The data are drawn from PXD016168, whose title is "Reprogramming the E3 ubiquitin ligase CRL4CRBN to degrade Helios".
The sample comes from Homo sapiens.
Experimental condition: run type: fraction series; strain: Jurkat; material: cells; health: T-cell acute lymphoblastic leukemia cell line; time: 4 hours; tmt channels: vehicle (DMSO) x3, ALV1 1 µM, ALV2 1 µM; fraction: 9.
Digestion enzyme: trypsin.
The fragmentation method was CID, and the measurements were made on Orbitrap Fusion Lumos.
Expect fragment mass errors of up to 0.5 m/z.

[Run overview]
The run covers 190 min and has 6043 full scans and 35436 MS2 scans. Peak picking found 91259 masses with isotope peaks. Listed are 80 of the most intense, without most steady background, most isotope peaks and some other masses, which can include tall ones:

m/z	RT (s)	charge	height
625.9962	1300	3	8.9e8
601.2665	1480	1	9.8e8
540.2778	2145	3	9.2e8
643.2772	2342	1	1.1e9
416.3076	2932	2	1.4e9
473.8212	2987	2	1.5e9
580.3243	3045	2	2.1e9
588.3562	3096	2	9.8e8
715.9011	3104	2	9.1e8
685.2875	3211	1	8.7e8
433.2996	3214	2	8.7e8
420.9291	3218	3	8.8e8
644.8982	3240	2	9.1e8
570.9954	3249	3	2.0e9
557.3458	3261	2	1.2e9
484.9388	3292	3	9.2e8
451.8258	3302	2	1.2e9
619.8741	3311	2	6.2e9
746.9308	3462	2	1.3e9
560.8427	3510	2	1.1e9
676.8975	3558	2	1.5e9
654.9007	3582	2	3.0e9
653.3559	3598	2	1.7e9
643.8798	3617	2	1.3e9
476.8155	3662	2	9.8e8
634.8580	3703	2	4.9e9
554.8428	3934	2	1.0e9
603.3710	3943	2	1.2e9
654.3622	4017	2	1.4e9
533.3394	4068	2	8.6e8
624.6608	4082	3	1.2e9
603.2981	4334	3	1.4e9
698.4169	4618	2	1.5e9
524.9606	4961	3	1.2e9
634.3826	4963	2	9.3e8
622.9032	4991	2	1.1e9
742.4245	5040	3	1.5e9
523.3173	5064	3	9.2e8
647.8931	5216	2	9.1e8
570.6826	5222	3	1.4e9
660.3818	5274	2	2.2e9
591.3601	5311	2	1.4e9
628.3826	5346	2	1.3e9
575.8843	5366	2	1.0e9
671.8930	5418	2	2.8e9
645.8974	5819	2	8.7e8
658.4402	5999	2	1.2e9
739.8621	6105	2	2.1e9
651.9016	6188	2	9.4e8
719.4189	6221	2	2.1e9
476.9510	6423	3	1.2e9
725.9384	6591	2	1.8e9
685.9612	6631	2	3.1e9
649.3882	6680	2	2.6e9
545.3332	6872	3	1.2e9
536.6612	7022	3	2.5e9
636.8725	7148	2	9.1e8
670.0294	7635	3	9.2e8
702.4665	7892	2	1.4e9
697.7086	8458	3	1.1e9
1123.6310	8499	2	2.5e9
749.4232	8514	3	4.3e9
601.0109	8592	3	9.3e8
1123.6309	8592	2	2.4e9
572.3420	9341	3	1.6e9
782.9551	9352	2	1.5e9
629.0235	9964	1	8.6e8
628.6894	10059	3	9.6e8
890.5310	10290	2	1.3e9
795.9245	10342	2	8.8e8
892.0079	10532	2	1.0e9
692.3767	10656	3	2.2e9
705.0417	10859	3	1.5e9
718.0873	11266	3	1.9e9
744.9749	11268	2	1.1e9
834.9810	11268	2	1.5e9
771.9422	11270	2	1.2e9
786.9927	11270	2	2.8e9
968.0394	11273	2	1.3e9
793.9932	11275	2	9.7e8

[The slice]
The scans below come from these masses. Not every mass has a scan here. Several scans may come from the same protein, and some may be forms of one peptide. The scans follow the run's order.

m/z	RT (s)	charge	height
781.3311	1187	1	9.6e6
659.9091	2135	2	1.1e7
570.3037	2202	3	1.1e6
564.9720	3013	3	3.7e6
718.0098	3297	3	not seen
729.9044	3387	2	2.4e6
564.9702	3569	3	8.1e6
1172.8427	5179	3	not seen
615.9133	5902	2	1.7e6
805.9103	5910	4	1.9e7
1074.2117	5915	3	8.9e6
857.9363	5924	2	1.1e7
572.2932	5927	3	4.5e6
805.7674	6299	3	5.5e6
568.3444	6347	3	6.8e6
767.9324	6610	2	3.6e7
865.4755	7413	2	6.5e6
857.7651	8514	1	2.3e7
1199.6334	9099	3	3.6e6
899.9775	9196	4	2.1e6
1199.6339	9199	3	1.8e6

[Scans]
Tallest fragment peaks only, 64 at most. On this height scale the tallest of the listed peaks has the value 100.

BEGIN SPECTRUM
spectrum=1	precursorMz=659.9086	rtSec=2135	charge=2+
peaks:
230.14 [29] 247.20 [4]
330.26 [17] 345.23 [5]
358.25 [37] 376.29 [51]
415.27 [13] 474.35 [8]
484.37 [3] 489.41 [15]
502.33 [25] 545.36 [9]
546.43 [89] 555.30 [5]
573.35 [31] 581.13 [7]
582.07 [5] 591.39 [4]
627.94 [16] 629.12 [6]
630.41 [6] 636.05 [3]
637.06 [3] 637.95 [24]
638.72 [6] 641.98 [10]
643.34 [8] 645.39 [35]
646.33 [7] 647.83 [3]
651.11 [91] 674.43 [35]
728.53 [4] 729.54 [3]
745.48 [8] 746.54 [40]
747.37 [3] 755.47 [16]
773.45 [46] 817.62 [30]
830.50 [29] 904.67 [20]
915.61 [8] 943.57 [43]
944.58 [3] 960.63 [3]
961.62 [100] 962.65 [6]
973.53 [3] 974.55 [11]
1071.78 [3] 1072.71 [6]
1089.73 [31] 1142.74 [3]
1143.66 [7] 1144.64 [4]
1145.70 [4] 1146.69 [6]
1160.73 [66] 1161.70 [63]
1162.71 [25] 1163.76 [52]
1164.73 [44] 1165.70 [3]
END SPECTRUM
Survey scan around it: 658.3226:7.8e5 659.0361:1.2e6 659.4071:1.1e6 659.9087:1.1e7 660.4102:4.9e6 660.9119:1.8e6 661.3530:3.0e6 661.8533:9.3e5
Leading candidate: (tmt)-QGSATVGLK(tmt)
Estimated probability: 0.99
Lower-ranked matches: nothing close
Fragment matches: {"376.29": "y1", "489.41": "y2", "546.43": "y3", "645.39": "y4", "746.54": "y5", "817.62": "y6", "904.67": "y7", "961.62": "y8", "358.25": "b1", "415.27": "b2", "502.33": "b3", "573.35": "b4", "674.43": "b5", "773.45": "b6", "830.50": "b7", "943.57": "b8", "728.53": "y5-H2O", "484.37": "b3-H2O", "555.30": "b4-H2O", "755.47": "b6-H2O", "330.26": "a1", "474.35": "a3", "545.36": "a4", "745.48": "a6", "915.61": "a8", "651.11": "precursor-H2O++", "646.33": "y4 M+1", "747.37": "y5 M+1", "962.65": "y8 M+1"}

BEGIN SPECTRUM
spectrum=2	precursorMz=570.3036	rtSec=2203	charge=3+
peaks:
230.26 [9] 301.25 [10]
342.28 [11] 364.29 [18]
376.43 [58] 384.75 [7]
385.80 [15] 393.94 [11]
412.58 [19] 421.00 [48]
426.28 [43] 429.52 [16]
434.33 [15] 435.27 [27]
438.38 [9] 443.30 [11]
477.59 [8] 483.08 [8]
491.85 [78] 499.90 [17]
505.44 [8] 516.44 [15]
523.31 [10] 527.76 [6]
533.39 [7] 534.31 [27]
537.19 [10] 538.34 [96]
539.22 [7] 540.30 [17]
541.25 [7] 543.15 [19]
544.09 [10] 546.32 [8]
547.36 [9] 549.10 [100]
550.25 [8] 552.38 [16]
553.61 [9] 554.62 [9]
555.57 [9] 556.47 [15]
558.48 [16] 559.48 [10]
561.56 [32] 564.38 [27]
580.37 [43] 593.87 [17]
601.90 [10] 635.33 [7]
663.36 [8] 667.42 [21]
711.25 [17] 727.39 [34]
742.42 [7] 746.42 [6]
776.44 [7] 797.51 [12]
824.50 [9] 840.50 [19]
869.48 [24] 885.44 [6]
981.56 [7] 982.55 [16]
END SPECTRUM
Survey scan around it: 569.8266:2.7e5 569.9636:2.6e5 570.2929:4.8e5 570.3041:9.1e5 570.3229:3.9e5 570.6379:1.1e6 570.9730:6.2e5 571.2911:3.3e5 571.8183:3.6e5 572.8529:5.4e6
Leading candidate: (tmt)-AHMNSVLM(ox)GM(ox)K(tmt)
Estimated probability: 0.99
Lower-ranked matches: nothing close
Fragment matches: {"376.43": "y1", "523.31": "y2", "580.37": "y3", "727.39": "y4", "364.29": "y4++", "840.50": "y5", "421.00": "y5++", "301.25": "b1", "438.38": "b2", "342.28": "b4++", "385.80": "b5++", "869.48": "b6", "435.27": "b6++", "982.55": "b7", "491.85": "b7++", "593.87": "b9++", "667.42": "b10++", "426.28": "b6-H2O++", "556.47": "b8-H2O++", "564.38": "precursor-H2O+++"}

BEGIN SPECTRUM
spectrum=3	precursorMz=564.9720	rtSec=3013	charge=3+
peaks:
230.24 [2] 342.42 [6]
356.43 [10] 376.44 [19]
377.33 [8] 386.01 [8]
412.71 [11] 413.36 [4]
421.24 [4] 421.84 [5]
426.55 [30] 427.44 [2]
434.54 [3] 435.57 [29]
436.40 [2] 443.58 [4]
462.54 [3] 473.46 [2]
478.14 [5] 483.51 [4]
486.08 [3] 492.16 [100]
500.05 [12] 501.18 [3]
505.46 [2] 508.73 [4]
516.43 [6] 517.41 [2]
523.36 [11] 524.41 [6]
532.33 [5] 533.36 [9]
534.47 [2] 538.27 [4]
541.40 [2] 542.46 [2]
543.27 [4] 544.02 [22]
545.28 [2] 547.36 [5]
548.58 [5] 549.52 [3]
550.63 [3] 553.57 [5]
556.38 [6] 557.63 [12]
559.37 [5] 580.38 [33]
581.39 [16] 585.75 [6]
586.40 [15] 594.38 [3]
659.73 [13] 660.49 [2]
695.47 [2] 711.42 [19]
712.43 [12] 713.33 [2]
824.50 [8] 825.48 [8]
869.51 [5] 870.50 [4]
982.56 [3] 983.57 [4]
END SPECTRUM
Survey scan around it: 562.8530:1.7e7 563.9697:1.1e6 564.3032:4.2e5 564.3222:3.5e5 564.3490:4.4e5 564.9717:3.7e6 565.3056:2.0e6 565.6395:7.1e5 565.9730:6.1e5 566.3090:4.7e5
Relative to scan 2, the neutral mass is about 15.99 Da lighter. The peaks in common include scan 2's b5++, b6, b6++, b7, b7++, y1, y2 and y3. Shifted by that mass, divided by the ion's charge: scan 2's b9++ to 585.75, b10++ to 659.73, y4 to 711.42, y4++ to 356.43, y5 to 824.50.
Leading candidate: (tmt)-AHMNSVLMGM(ox)K(tmt)
Estimated probability: 0.99
Lower-ranked matches: nothing close
Fragment matches: {"376.44": "y1", "523.36": "y2", "580.38": "y3", "711.42": "y4", "356.43": "y4++", "824.50": "y5", "412.71": "y5++", "462.54": "y6++", "386.01": "b5++", "869.51": "b6", "435.57": "b6++", "982.56": "b7", "492.16": "b7++", "557.63": "b8++", "585.75": "b9++", "659.73": "b10++", "426.55": "b6-H2O++", "581.39": "y3 M+1"}

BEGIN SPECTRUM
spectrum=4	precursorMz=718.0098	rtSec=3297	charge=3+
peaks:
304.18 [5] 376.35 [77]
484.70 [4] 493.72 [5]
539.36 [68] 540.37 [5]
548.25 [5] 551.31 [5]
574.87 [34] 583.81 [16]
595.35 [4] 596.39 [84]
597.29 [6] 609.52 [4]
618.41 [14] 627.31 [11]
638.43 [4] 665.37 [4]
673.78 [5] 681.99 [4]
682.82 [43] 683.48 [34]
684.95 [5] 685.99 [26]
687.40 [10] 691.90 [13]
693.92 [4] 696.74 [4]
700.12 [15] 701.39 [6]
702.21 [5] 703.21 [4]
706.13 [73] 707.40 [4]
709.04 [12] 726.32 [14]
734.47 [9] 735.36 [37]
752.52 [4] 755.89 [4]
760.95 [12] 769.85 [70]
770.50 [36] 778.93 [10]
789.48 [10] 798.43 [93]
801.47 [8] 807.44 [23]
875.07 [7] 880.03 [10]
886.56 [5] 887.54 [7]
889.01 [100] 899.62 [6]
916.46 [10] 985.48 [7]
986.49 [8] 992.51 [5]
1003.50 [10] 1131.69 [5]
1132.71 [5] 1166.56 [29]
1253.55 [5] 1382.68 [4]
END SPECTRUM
Leading candidate: (tmt)-YSASYDSYSESSGYK(tmt)
Estimated probability: 0.99
Lower-ranked matches: nothing close
Fragment matches: {"376.35": "y1", "539.36": "y2", "596.39": "y3", "683.48": "y4", "770.50": "y5", "899.62": "y6", "986.49": "y7", "551.31": "b3", "638.43": "b4", "801.47": "b5", "916.46": "b6", "1003.50": "b7", "1166.56": "b8", "583.81": "b8++", "1253.55": "b9", "627.31": "b9++", "1382.68": "b10", "691.90": "b10++", "735.36": "b11++", "778.93": "b12++", "807.44": "b13++", "889.01": "b14++", "665.37": "y4-H2O", "752.52": "y5-H2O", "1131.69": "y8-H2O", "985.48": "b7-H2O", "618.41": "b9-H2O++", "682.82": "b10-H2O++", "726.32": "b11-H2O++", "769.85": "b12-H2O++", "798.43": "b13-H2O++", "880.03": "b14-H2O++", "574.87": "b8-H2O++ or y8++", "540.37": "y2 M+1", "597.29": "y3 M+1"}

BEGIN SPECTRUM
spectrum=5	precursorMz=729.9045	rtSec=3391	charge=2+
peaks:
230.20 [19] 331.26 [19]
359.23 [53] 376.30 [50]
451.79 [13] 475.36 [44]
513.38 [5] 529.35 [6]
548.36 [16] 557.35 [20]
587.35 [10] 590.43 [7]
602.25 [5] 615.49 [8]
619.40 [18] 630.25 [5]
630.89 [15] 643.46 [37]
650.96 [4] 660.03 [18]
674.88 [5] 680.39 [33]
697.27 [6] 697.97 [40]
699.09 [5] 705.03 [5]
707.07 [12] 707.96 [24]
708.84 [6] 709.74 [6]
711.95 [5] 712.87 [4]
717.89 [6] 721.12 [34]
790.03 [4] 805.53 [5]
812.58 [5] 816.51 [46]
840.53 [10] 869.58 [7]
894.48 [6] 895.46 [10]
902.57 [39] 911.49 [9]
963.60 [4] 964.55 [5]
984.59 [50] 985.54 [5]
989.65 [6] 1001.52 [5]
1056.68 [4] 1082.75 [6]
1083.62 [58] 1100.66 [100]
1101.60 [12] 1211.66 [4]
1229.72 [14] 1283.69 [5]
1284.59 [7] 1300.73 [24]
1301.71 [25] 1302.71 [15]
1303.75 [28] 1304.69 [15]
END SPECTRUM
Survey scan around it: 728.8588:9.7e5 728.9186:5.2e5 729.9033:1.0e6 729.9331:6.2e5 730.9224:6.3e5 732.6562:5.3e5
Leading candidate: (tmt)-EPTPWAGDK(tmt)
Estimated probability: 0.99
Lower-ranked matches: nothing close
Fragment matches: {"376.30": "y1", "548.36": "y3", "619.40": "y4", "805.53": "y5", "902.57": "y6", "451.79": "y6++", "1100.66": "y8", "359.23": "b1", "557.35": "b3", "840.53": "b5", "911.49": "b6", "1083.62": "b8", "1082.75": "y8-H2O", "894.48": "b6-NH3", "331.26": "a1", "529.35": "a3", "812.58": "a5", "721.12": "precursor-H2O++", "1101.60": "y8 M+1"}

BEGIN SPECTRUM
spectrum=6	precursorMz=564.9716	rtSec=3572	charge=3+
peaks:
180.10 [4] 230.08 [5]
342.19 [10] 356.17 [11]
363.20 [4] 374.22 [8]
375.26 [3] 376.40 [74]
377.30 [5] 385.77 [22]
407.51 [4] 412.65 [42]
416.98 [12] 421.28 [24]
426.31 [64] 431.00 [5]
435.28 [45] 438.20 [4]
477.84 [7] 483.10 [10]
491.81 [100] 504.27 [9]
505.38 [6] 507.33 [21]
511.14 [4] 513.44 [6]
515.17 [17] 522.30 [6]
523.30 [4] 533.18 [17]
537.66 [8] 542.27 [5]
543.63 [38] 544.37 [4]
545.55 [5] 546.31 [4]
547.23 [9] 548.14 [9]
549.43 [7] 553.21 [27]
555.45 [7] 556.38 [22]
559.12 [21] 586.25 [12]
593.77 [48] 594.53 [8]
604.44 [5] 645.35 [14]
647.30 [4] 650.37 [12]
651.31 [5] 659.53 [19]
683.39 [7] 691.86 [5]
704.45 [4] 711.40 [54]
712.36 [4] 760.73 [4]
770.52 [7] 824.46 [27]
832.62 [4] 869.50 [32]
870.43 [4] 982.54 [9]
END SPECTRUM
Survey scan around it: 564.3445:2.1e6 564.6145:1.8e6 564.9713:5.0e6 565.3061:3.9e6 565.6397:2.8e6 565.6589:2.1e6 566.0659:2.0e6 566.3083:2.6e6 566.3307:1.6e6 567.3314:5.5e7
The same precursor as scan 3, but 9 min later. A modification may sit on another residue here, which would move the fragments between the two sites. The peaks in common include that scan's b7, b7++, b10++, y1, y4, y4++, y5 and y5++.
Leading candidate: (tmt)-AHMNSVLM(ox)GMK(tmt)
Estimated probability: 0.99
Lower-ranked matches: nothing close
Fragment matches: {"376.40": "y1", "507.33": "y2", "711.40": "y4", "356.17": "y4++", "824.46": "y5", "412.65": "y5++", "438.20": "b2", "683.39": "b4", "342.19": "b4++", "770.52": "b5", "385.77": "b5++", "869.50": "b6", "435.28": "b6++", "982.54": "b7", "491.81": "b7++", "593.77": "b9++", "659.53": "b10++", "421.28": "b2-NH3", "426.31": "b6-H2O++", "556.38": "b8-H2O++", "650.37": "b10-H2O++", "559.12": "precursor-H2O+++", "377.30": "y1 M+1", "712.36": "y4 M+1", "870.43": "b6 M+1"}

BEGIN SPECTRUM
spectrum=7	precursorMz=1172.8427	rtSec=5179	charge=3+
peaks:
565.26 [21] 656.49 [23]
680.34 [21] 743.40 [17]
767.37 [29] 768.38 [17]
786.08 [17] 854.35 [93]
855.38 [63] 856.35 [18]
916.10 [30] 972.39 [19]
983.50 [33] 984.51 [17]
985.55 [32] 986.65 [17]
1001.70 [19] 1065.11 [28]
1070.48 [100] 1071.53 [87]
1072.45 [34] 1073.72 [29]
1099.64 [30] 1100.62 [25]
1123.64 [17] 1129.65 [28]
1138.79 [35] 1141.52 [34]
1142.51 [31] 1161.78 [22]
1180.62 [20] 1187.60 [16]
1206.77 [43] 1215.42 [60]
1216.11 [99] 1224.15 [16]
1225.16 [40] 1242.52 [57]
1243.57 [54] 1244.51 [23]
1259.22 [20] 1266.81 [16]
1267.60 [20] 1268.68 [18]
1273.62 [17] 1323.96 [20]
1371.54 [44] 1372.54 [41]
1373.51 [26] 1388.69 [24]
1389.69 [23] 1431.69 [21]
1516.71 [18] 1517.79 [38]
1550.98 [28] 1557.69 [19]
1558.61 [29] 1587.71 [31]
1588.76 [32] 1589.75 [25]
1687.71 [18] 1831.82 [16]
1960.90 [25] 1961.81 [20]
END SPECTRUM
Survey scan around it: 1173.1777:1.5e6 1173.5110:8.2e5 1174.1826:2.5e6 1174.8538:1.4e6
Leading candidate: (tmt)-TPDLSNQNSSDQANEEWETASESSDFNER
Estimated probability: 0.99
Lower-ranked matches: nothing close
Fragment matches: {"565.26": "y4", "680.34": "y5", "767.37": "y6", "854.35": "y7", "983.50": "y8", "1070.48": "y9", "1141.52": "y10", "1242.52": "y11", "1371.54": "y12", "1557.69": "y13", "1065.11": "y18++", "1266.81": "y22++", "656.49": "b4", "743.40": "b5", "985.55": "b7", "1099.64": "b8", "1273.62": "b10", "1388.69": "b11", "1516.71": "b12", "1587.71": "b13", "916.10": "b15++", "1073.72": "b17++", "1224.15": "b20++", "1267.60": "b21++", "768.38": "y6 M+1", "855.38": "y7 M+1", "984.51": "y8 M+1", "986.65": "b7 M+1", "1100.62": "b8 M+1", "1142.51": "y10 M+1", "1243.57": "y11 M+1", "1372.54": "y12 M+1", "1389.69": "b11 M+1", "1588.76": "b13 M+1"}

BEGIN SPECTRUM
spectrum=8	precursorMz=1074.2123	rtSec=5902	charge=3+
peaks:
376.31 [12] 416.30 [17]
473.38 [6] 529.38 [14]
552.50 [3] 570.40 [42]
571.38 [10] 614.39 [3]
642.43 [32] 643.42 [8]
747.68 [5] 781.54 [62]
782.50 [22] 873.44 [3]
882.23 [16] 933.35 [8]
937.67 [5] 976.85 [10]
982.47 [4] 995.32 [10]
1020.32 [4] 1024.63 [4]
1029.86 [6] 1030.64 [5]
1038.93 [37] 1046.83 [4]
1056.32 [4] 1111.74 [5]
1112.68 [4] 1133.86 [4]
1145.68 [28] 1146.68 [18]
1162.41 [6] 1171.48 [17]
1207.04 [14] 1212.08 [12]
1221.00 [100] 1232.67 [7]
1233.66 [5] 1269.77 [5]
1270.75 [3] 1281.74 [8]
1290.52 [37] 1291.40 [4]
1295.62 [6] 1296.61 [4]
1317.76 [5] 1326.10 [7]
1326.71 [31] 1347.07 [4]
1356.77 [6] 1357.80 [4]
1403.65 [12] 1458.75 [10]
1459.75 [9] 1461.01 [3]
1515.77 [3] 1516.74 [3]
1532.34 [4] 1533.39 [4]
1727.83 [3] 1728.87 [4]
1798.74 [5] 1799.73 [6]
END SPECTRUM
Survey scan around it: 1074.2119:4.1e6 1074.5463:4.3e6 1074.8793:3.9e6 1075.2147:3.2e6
Leading candidate: (tmt)-ADLIPYQDSPEGPDHSSASSGVPNPPK(tmt)
Estimated probability: 0.99
Lower-ranked matches: nothing close
Fragment matches: {"376.31": "y1", "473.38": "y2", "570.40": "y3", "781.54": "y5", "937.67": "y7", "1024.63": "y8", "1111.74": "y9", "1269.77": "y11", "1356.77": "y12", "747.68": "y13++", "882.23": "y16++", "995.32": "y18++", "1038.93": "y19++", "1290.52": "y23++", "1403.65": "y25++", "1461.01": "y26++", "416.30": "b2", "529.38": "b3", "642.43": "b4", "1145.68": "b8", "1232.67": "b9", "1458.75": "b11", "1515.77": "b12", "1727.83": "b14", "933.35": "b15++", "976.85": "b16++", "1020.32": "b17++", "1171.48": "b21++", "1221.00": "b22++", "1326.10": "b24++", "552.50": "y3-H2O", "571.38": "y3 M+1", "643.42": "b4 M+1", "782.50": "y5 M+1", "1112.68": "y9 M+1", "1146.68": "b8 M+1", "1233.66": "b9 M+1", "1270.75": "y11 M+1", "1357.80": "y12 M+1", "1459.75": "b11 M+1", "1516.74": "b12 M+1"}

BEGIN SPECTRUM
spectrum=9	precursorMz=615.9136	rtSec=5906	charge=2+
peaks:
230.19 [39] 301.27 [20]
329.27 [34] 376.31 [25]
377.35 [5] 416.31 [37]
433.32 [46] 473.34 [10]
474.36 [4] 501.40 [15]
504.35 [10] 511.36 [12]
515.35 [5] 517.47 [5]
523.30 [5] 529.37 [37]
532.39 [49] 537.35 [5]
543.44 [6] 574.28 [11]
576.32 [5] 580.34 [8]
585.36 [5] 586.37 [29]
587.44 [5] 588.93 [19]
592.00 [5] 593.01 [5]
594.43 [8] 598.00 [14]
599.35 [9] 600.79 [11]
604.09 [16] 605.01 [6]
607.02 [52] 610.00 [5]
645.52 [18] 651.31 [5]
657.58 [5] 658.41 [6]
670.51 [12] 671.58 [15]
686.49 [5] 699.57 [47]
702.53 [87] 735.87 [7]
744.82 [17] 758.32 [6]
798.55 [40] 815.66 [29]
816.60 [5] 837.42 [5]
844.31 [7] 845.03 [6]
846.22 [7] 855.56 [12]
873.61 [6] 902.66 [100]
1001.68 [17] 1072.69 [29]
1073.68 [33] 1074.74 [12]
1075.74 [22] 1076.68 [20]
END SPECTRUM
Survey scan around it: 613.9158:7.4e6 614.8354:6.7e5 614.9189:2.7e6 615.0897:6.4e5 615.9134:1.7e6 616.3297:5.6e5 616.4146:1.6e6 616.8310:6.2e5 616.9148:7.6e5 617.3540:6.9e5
Leading candidate: (tmt)-VSIGIVGK(tmt)
Estimated probability: 0.99
Lower-ranked matches: nothing close
Fragment matches: {"376.31": "y1", "433.32": "y2", "532.39": "y3", "645.52": "y4", "702.53": "y5", "815.66": "y6", "902.66": "y7", "329.27": "b1", "416.31": "b2", "529.37": "b3", "586.37": "b4", "699.57": "b5", "798.55": "b6", "855.56": "b7", "515.35": "y3-NH3", "511.36": "b3-H2O", "301.27": "a1", "501.40": "a3", "607.02": "precursor-H2O++", "377.35": "y1 M+1", "587.44": "b4 M+1", "816.60": "y6 M+1"}

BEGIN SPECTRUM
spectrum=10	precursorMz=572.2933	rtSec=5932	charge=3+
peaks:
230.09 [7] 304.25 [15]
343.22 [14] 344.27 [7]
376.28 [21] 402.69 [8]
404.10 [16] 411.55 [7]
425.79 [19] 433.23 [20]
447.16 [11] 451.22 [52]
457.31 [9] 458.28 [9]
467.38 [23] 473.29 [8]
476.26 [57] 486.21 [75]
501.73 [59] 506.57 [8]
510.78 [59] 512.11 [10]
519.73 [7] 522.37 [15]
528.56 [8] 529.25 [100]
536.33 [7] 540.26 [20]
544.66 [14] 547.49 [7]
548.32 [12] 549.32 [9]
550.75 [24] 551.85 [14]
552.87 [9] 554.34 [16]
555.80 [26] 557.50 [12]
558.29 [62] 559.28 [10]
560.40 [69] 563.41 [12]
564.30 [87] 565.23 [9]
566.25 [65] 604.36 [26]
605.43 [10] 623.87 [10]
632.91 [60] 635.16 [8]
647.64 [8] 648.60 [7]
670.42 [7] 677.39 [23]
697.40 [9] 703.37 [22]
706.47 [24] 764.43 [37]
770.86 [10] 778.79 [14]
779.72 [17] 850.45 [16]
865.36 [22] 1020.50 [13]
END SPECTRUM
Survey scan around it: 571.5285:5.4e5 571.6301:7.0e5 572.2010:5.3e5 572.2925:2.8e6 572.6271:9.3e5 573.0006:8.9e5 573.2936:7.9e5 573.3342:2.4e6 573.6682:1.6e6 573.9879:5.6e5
Leading candidate: (tmt)-GGGTGSGFTSLLM(ox)ER
Estimated probability: 0.99
Lower-ranked matches: nothing close
Fragment matches: {"304.25": "y2", "451.22": "y3", "564.30": "y4", "677.39": "y5", "764.43": "y6", "865.36": "y7", "344.27": "b2", "703.37": "b7", "850.45": "b8", "425.79": "b8++", "476.26": "b9++", "519.73": "b10++", "632.91": "b12++", "770.86": "b14++", "343.22": "b7-H2O++", "467.38": "b9-H2O++", "1020.50": "b10-H2O", "510.78": "b10-H2O++", "623.87": "b12-H2O++", "697.40": "b13-H2O++", "433.23": "y7++ or y3-H2O", "566.25": "precursor-H2O+++", "565.23": "y4 M+1"}

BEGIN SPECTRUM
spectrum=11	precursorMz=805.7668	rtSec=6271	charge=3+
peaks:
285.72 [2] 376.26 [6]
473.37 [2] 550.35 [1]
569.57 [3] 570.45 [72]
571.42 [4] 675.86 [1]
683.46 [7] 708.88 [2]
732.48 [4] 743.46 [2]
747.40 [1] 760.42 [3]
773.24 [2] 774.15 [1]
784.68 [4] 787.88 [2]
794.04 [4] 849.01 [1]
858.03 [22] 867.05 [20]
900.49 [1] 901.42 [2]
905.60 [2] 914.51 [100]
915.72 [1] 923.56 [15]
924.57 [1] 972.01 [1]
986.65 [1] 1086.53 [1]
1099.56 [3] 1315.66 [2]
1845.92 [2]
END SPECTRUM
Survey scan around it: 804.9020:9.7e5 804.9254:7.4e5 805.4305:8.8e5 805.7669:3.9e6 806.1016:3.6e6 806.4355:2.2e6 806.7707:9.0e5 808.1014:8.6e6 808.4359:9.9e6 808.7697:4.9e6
Leading candidate: (tmt)-LEC(cam)QPELSETSQTLPPK(tmt)
Estimated probability: 0.99
Lower-ranked matches: nothing close
Fragment matches: {"376.26": "y1", "473.37": "y2", "570.45": "y3", "285.72": "y3++", "683.46": "y4", "784.68": "y5", "760.42": "b4", "1099.56": "b7", "1315.66": "b9", "708.88": "b10++", "867.05": "b13++", "1845.92": "b14", "923.56": "b14++", "858.03": "b13-H2O++", "914.51": "b14-H2O++", "732.48": "a4", "571.42": "y3 M+1"}

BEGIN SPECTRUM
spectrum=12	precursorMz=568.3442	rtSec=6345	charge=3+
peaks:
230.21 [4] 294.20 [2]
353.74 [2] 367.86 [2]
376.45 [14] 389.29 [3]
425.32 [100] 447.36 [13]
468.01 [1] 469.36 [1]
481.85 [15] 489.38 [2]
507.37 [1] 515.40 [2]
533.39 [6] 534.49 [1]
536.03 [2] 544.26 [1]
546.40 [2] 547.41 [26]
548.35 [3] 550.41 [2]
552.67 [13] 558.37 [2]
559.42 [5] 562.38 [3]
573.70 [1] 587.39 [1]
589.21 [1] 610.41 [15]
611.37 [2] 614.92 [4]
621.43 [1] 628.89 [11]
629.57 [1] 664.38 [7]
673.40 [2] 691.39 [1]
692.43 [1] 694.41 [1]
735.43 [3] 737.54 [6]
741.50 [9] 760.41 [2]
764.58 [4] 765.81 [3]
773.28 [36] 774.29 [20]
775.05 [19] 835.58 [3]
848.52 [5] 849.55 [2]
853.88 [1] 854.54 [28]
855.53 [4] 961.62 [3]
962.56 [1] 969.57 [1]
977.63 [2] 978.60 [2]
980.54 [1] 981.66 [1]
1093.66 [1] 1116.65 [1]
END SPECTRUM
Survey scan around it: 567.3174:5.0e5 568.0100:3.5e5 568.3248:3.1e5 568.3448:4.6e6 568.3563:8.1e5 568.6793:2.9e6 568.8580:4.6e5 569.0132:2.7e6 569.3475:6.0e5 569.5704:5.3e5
Leading candidate: (tmt)-K(tmt)FDLMYAK(tmt)
Estimated probability: 0.99
Lower-ranked matches: nothing close
Fragment matches: {"376.45": "y1", "447.36": "y2", "610.41": "y3", "741.50": "y4", "854.54": "y5", "969.57": "y6", "1116.65": "y7", "367.86": "b2++", "425.32": "b3++", "481.85": "b4++", "1093.66": "b5", "547.41": "b5++", "628.89": "b6++", "664.38": "b7++", "611.37": "y3 M+1", "855.53": "y5 M+1"}

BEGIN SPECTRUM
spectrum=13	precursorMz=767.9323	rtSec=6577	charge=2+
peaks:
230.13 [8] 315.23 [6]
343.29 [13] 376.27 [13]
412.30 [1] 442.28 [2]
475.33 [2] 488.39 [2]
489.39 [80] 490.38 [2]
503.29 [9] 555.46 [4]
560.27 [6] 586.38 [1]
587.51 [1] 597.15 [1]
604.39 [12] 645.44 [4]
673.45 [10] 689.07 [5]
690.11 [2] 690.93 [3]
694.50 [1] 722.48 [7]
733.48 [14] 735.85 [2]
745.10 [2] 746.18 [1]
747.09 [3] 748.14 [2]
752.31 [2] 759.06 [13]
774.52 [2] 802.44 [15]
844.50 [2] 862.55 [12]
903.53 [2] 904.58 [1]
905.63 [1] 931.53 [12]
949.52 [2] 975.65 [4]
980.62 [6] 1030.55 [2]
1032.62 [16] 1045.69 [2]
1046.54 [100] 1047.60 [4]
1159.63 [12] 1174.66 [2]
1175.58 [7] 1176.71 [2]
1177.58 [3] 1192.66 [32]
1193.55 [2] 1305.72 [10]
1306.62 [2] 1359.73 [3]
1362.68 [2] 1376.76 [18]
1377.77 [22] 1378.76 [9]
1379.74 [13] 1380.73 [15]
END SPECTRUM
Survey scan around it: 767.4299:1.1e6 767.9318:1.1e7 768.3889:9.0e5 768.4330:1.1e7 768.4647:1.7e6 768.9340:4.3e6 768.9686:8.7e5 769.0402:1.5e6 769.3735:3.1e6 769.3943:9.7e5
Leading candidate: (tmt)-IC(cam)GLEEDLK(tmt)
Estimated probability: 0.99
Lower-ranked matches: nothing close
Fragment matches: {"376.27": "y1", "489.39": "y2", "604.39": "y3", "733.48": "y4", "862.55": "y5", "975.65": "y6", "488.39": "y6++", "1032.62": "y7", "1192.66": "y8", "343.29": "b1", "503.29": "b2", "560.27": "b3", "673.45": "b4", "802.44": "b5", "931.53": "b6", "1046.54": "b7", "1159.63": "b8", "844.50": "y5-H2O", "1174.66": "y8-H2O", "1175.58": "y8-NH3", "315.23": "a1", "475.33": "a2", "645.44": "a4", "759.06": "precursor-H2O++", "490.38": "y2 M+1", "1047.60": "b7 M+1", "1176.71": "y8-NH3 M+1", "1193.55": "y8 M+1"}

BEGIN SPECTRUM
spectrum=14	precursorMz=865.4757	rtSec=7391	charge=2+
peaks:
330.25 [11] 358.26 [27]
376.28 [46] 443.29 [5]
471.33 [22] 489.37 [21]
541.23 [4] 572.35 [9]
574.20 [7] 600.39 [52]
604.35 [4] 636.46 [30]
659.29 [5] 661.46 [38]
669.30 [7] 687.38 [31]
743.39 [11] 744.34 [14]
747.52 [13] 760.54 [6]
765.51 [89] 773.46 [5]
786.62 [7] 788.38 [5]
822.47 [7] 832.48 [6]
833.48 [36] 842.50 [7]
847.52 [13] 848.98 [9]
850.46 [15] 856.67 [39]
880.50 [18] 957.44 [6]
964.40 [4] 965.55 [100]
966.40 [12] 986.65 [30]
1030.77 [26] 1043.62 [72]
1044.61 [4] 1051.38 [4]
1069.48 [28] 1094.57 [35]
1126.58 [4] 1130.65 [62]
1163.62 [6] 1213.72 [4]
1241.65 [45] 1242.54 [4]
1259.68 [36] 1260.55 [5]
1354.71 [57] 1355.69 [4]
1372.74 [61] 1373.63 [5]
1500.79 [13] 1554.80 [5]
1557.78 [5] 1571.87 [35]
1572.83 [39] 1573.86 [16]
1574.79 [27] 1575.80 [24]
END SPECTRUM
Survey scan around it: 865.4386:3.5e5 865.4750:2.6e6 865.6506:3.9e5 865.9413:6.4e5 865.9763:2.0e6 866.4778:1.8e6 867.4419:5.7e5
Leading candidate: (tmt)-QLESYDEFIK(tmt)
Estimated probability: 0.99
Lower-ranked matches: nothing close
Fragment matches: {"376.28": "y1", "489.37": "y2", "636.46": "y3", "765.51": "y4", "880.50": "y5", "1043.62": "y6", "1130.65": "y7", "1259.68": "y8", "1372.74": "y9", "358.26": "b1", "471.33": "b2", "600.39": "b3", "687.38": "b4", "850.46": "b5", "965.55": "b6", "1094.57": "b7", "1241.65": "b8", "1354.71": "b9", "747.52": "y4-H2O", "669.30": "b4-H2O", "832.48": "b5-H2O", "833.48": "b5-NH3", "330.25": "a1", "443.29": "a2", "572.35": "a3", "659.29": "a4", "822.47": "a5", "1213.72": "a8", "856.67": "precursor-H2O++", "966.40": "b6 M+1", "1044.61": "y6 M+1", "1242.54": "b8 M+1", "1260.55": "y8 M+1", "1373.63": "y9 M+1"}

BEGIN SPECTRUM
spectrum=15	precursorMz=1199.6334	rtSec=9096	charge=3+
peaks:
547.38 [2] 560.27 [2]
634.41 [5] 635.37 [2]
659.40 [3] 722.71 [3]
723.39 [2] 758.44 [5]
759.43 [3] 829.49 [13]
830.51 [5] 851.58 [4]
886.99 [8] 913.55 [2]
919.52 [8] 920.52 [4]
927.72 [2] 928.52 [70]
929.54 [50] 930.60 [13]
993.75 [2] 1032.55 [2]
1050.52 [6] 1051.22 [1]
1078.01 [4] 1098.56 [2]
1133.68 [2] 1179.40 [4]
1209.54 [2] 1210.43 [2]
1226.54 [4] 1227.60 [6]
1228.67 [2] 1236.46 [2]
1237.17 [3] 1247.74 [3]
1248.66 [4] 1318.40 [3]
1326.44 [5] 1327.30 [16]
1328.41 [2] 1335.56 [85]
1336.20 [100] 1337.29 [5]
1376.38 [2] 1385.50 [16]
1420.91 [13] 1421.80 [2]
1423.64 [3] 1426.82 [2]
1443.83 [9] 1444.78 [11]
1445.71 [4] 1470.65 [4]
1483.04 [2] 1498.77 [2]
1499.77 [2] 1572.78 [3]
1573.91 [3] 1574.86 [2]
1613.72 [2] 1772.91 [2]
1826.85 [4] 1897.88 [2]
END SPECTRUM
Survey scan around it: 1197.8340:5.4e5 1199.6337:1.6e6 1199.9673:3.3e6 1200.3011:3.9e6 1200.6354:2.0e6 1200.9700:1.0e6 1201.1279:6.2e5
Leading candidate: (tmt)-SNEVVAVPTNGTVNNVAQEPVN(deam)TLGDISGNK(tmt)
Estimated probability: 0.60
Lower-ranked matches: (tmt)-SNEVVAVPTN(deam)GTVNNVAQEPVNTLGDISGNK(tmt) [0.20]; (tmt)-SNEVVAVPTNGTVNNVAQ(deam)EPVNTLGDISGNK(tmt) [0.05]
The site of the modification is ambiguous.
Fragment matches for the first candidate: {"547.38": "y3", "634.41": "y4", "919.52": "y7", "1032.55": "y8", "1133.68": "y9", "1248.66": "y10", "1444.78": "y12", "851.58": "y14++", "1772.91": "y15", "886.99": "y15++", "1050.52": "y18++", "1179.40": "y21++", "1335.56": "y24++", "560.27": "b3", "659.40": "b4", "758.44": "b5", "829.49": "b6", "928.52": "b7", "1426.82": "y12-H2O", "635.37": "y4 M+1", "759.43": "b5 M+1", "830.51": "b6 M+1", "920.52": "y7 M+1", "929.54": "b7 M+1", "1445.71": "y12 M+1"}

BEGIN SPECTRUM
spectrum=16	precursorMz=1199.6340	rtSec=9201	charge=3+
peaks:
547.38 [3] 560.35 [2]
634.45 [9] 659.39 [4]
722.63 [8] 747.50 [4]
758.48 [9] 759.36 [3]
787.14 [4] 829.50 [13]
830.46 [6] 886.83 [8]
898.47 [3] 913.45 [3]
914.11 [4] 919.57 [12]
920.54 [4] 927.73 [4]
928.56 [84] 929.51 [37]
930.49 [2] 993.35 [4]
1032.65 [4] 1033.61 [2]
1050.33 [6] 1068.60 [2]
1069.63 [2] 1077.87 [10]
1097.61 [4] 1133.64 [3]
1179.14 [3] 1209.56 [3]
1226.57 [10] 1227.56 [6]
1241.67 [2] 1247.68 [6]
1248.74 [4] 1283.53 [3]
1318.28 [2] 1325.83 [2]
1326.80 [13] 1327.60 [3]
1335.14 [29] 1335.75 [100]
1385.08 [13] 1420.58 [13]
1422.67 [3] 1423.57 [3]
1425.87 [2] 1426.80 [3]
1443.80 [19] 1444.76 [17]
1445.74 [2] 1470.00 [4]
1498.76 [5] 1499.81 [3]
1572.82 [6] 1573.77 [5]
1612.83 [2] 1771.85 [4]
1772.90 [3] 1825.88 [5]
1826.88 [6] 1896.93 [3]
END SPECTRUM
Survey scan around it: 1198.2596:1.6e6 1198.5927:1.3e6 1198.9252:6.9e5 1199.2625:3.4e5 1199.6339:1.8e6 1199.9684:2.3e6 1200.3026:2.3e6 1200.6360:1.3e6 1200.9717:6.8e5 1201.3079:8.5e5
Leading candidate: (tmt)-SNEVVAVPTN(deam)GTVNNVAQEPVNTLGDISGNK(tmt)
Estimated probability: 0.95
Lower-ranked matches: nothing close
Fragment matches: {"547.38": "y3", "634.45": "y4", "747.50": "y5", "919.57": "y7", "1032.65": "y8", "1133.64": "y9", "1247.68": "y10", "1443.80": "y12", "722.63": "y12++", "1572.82": "y13", "1771.85": "y15", "1335.14": "y24++", "1385.08": "y25++", "1420.58": "y26++", "1470.00": "y27++", "560.35": "b3", "659.39": "b4", "758.48": "b5", "829.50": "b6", "928.56": "b7", "1241.67": "b10", "1498.76": "b13", "1612.83": "b14", "1825.88": "b16", "913.45": "b16++", "1896.93": "b17", "1077.87": "b19++", "1426.80": "y12-NH3", "1068.60": "b19-H2O++", "759.36": "b5 M+1", "830.46": "b6 M+1", "920.54": "y7 M+1", "929.51": "b7 M+1", "1033.61": "y8 M+1", "1248.74": "y10 M+1", "1444.76": "y12 M+1", "1499.81": "b13 M+1", "1573.77": "y13 M+1", "1772.90": "y15 M+1", "1826.88": "b16 M+1"}

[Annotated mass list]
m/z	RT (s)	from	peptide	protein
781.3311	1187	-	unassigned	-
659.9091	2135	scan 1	(tmt)-QGSATVGLK(tmt)	PSMA1
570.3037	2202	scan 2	(tmt)-AHMNSVLM(ox)GM(ox)K(tmt)	CHMP3
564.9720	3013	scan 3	(tmt)-AHMNSVLMGM(ox)K(tmt)	CHMP3
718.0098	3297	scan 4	(tmt)-YSASYDSYSESSGYK(tmt)	CEP350
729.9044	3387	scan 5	(tmt)-EPTPWAGDK(tmt)	MSL1
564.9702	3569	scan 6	(tmt)-AHMNSVLM(ox)GMK(tmt)	CHMP3
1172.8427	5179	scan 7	(tmt)-TPDLSNQNSSDQANEEWETASESSDFNER	PRRC2C
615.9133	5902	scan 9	(tmt)-VSIGIVGK(tmt)	PSMA1
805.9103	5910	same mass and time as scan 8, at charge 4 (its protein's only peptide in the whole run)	(tmt)-ADLIPYQDSPEGPDHSSASSGVPNPPK(tmt)	GTF3C2 (rests on one peptide)
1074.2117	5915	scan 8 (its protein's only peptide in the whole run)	(tmt)-ADLIPYQDSPEGPDHSSASSGVPNPPK(tmt)	GTF3C2 (rests on one peptide)
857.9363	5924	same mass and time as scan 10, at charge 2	(tmt)-GGGTGSGFTSLLM(ox)ER	TUBA1A (or a close relative)
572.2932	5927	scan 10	(tmt)-GGGTGSGFTSLLM(ox)ER	TUBA1A (or a close relative)
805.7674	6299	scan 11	(tmt)-LEC(cam)QPELSETSQTLPPK(tmt)	MSL1
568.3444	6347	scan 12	(tmt)-K(tmt)FDLMYAK(tmt)	TUBA1A (or a close relative)
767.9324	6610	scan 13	(tmt)-IC(cam)GLEEDLK(tmt)	ROCK2
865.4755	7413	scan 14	(tmt)-QLESYDEFIK(tmt)	CEP350
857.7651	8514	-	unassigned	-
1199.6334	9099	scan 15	(tmt)-SNEVVAVPTNGTVNNVAQEPVN(deam)TLGDISGNK(tmt) (site uncertain)	PRRC2C
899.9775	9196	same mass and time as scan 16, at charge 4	(tmt)-SNEVVAVPTN(deam)GTVNNVAQEPVNTLGDISGNK(tmt)	PRRC2C
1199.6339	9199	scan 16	(tmt)-SNEVVAVPTN(deam)GTVNNVAQEPVNTLGDISGNK(tmt)	PRRC2C

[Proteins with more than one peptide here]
- Scans 1 and 9: 2 peptides of Proteasome subunit alpha type-1 (PSMA1, P25786). These scans cover residues 31-39 and 210-217 of its 263 residues.
- Scans 4 and 14: 2 peptides of Centrosome-associated protein 350 (CEP350, Q5VT06). These scans cover residues 1522-1536 and 2093-2102 of its 3117 residues.
- Scans 5 and 11: 2 peptides of Male-specific lethal 1 homolog (MSL1, Q68DK7). These scans cover residues 148-156 and 302-318 of its 614 residues.
- Scans 7, 15 and 16: 2 peptides of Protein PRRC2C (PRRC2C, Q9Y520). These scans cover residues 1449-1508 of its 2896 residues.
- Scans 10 and 12: 2 peptides of Tubulin alpha-1A chain (TUBA1A, Q71U36). These scans cover residues 142-156 and 394-401 of its 451 residues. Each could also come from a close relative.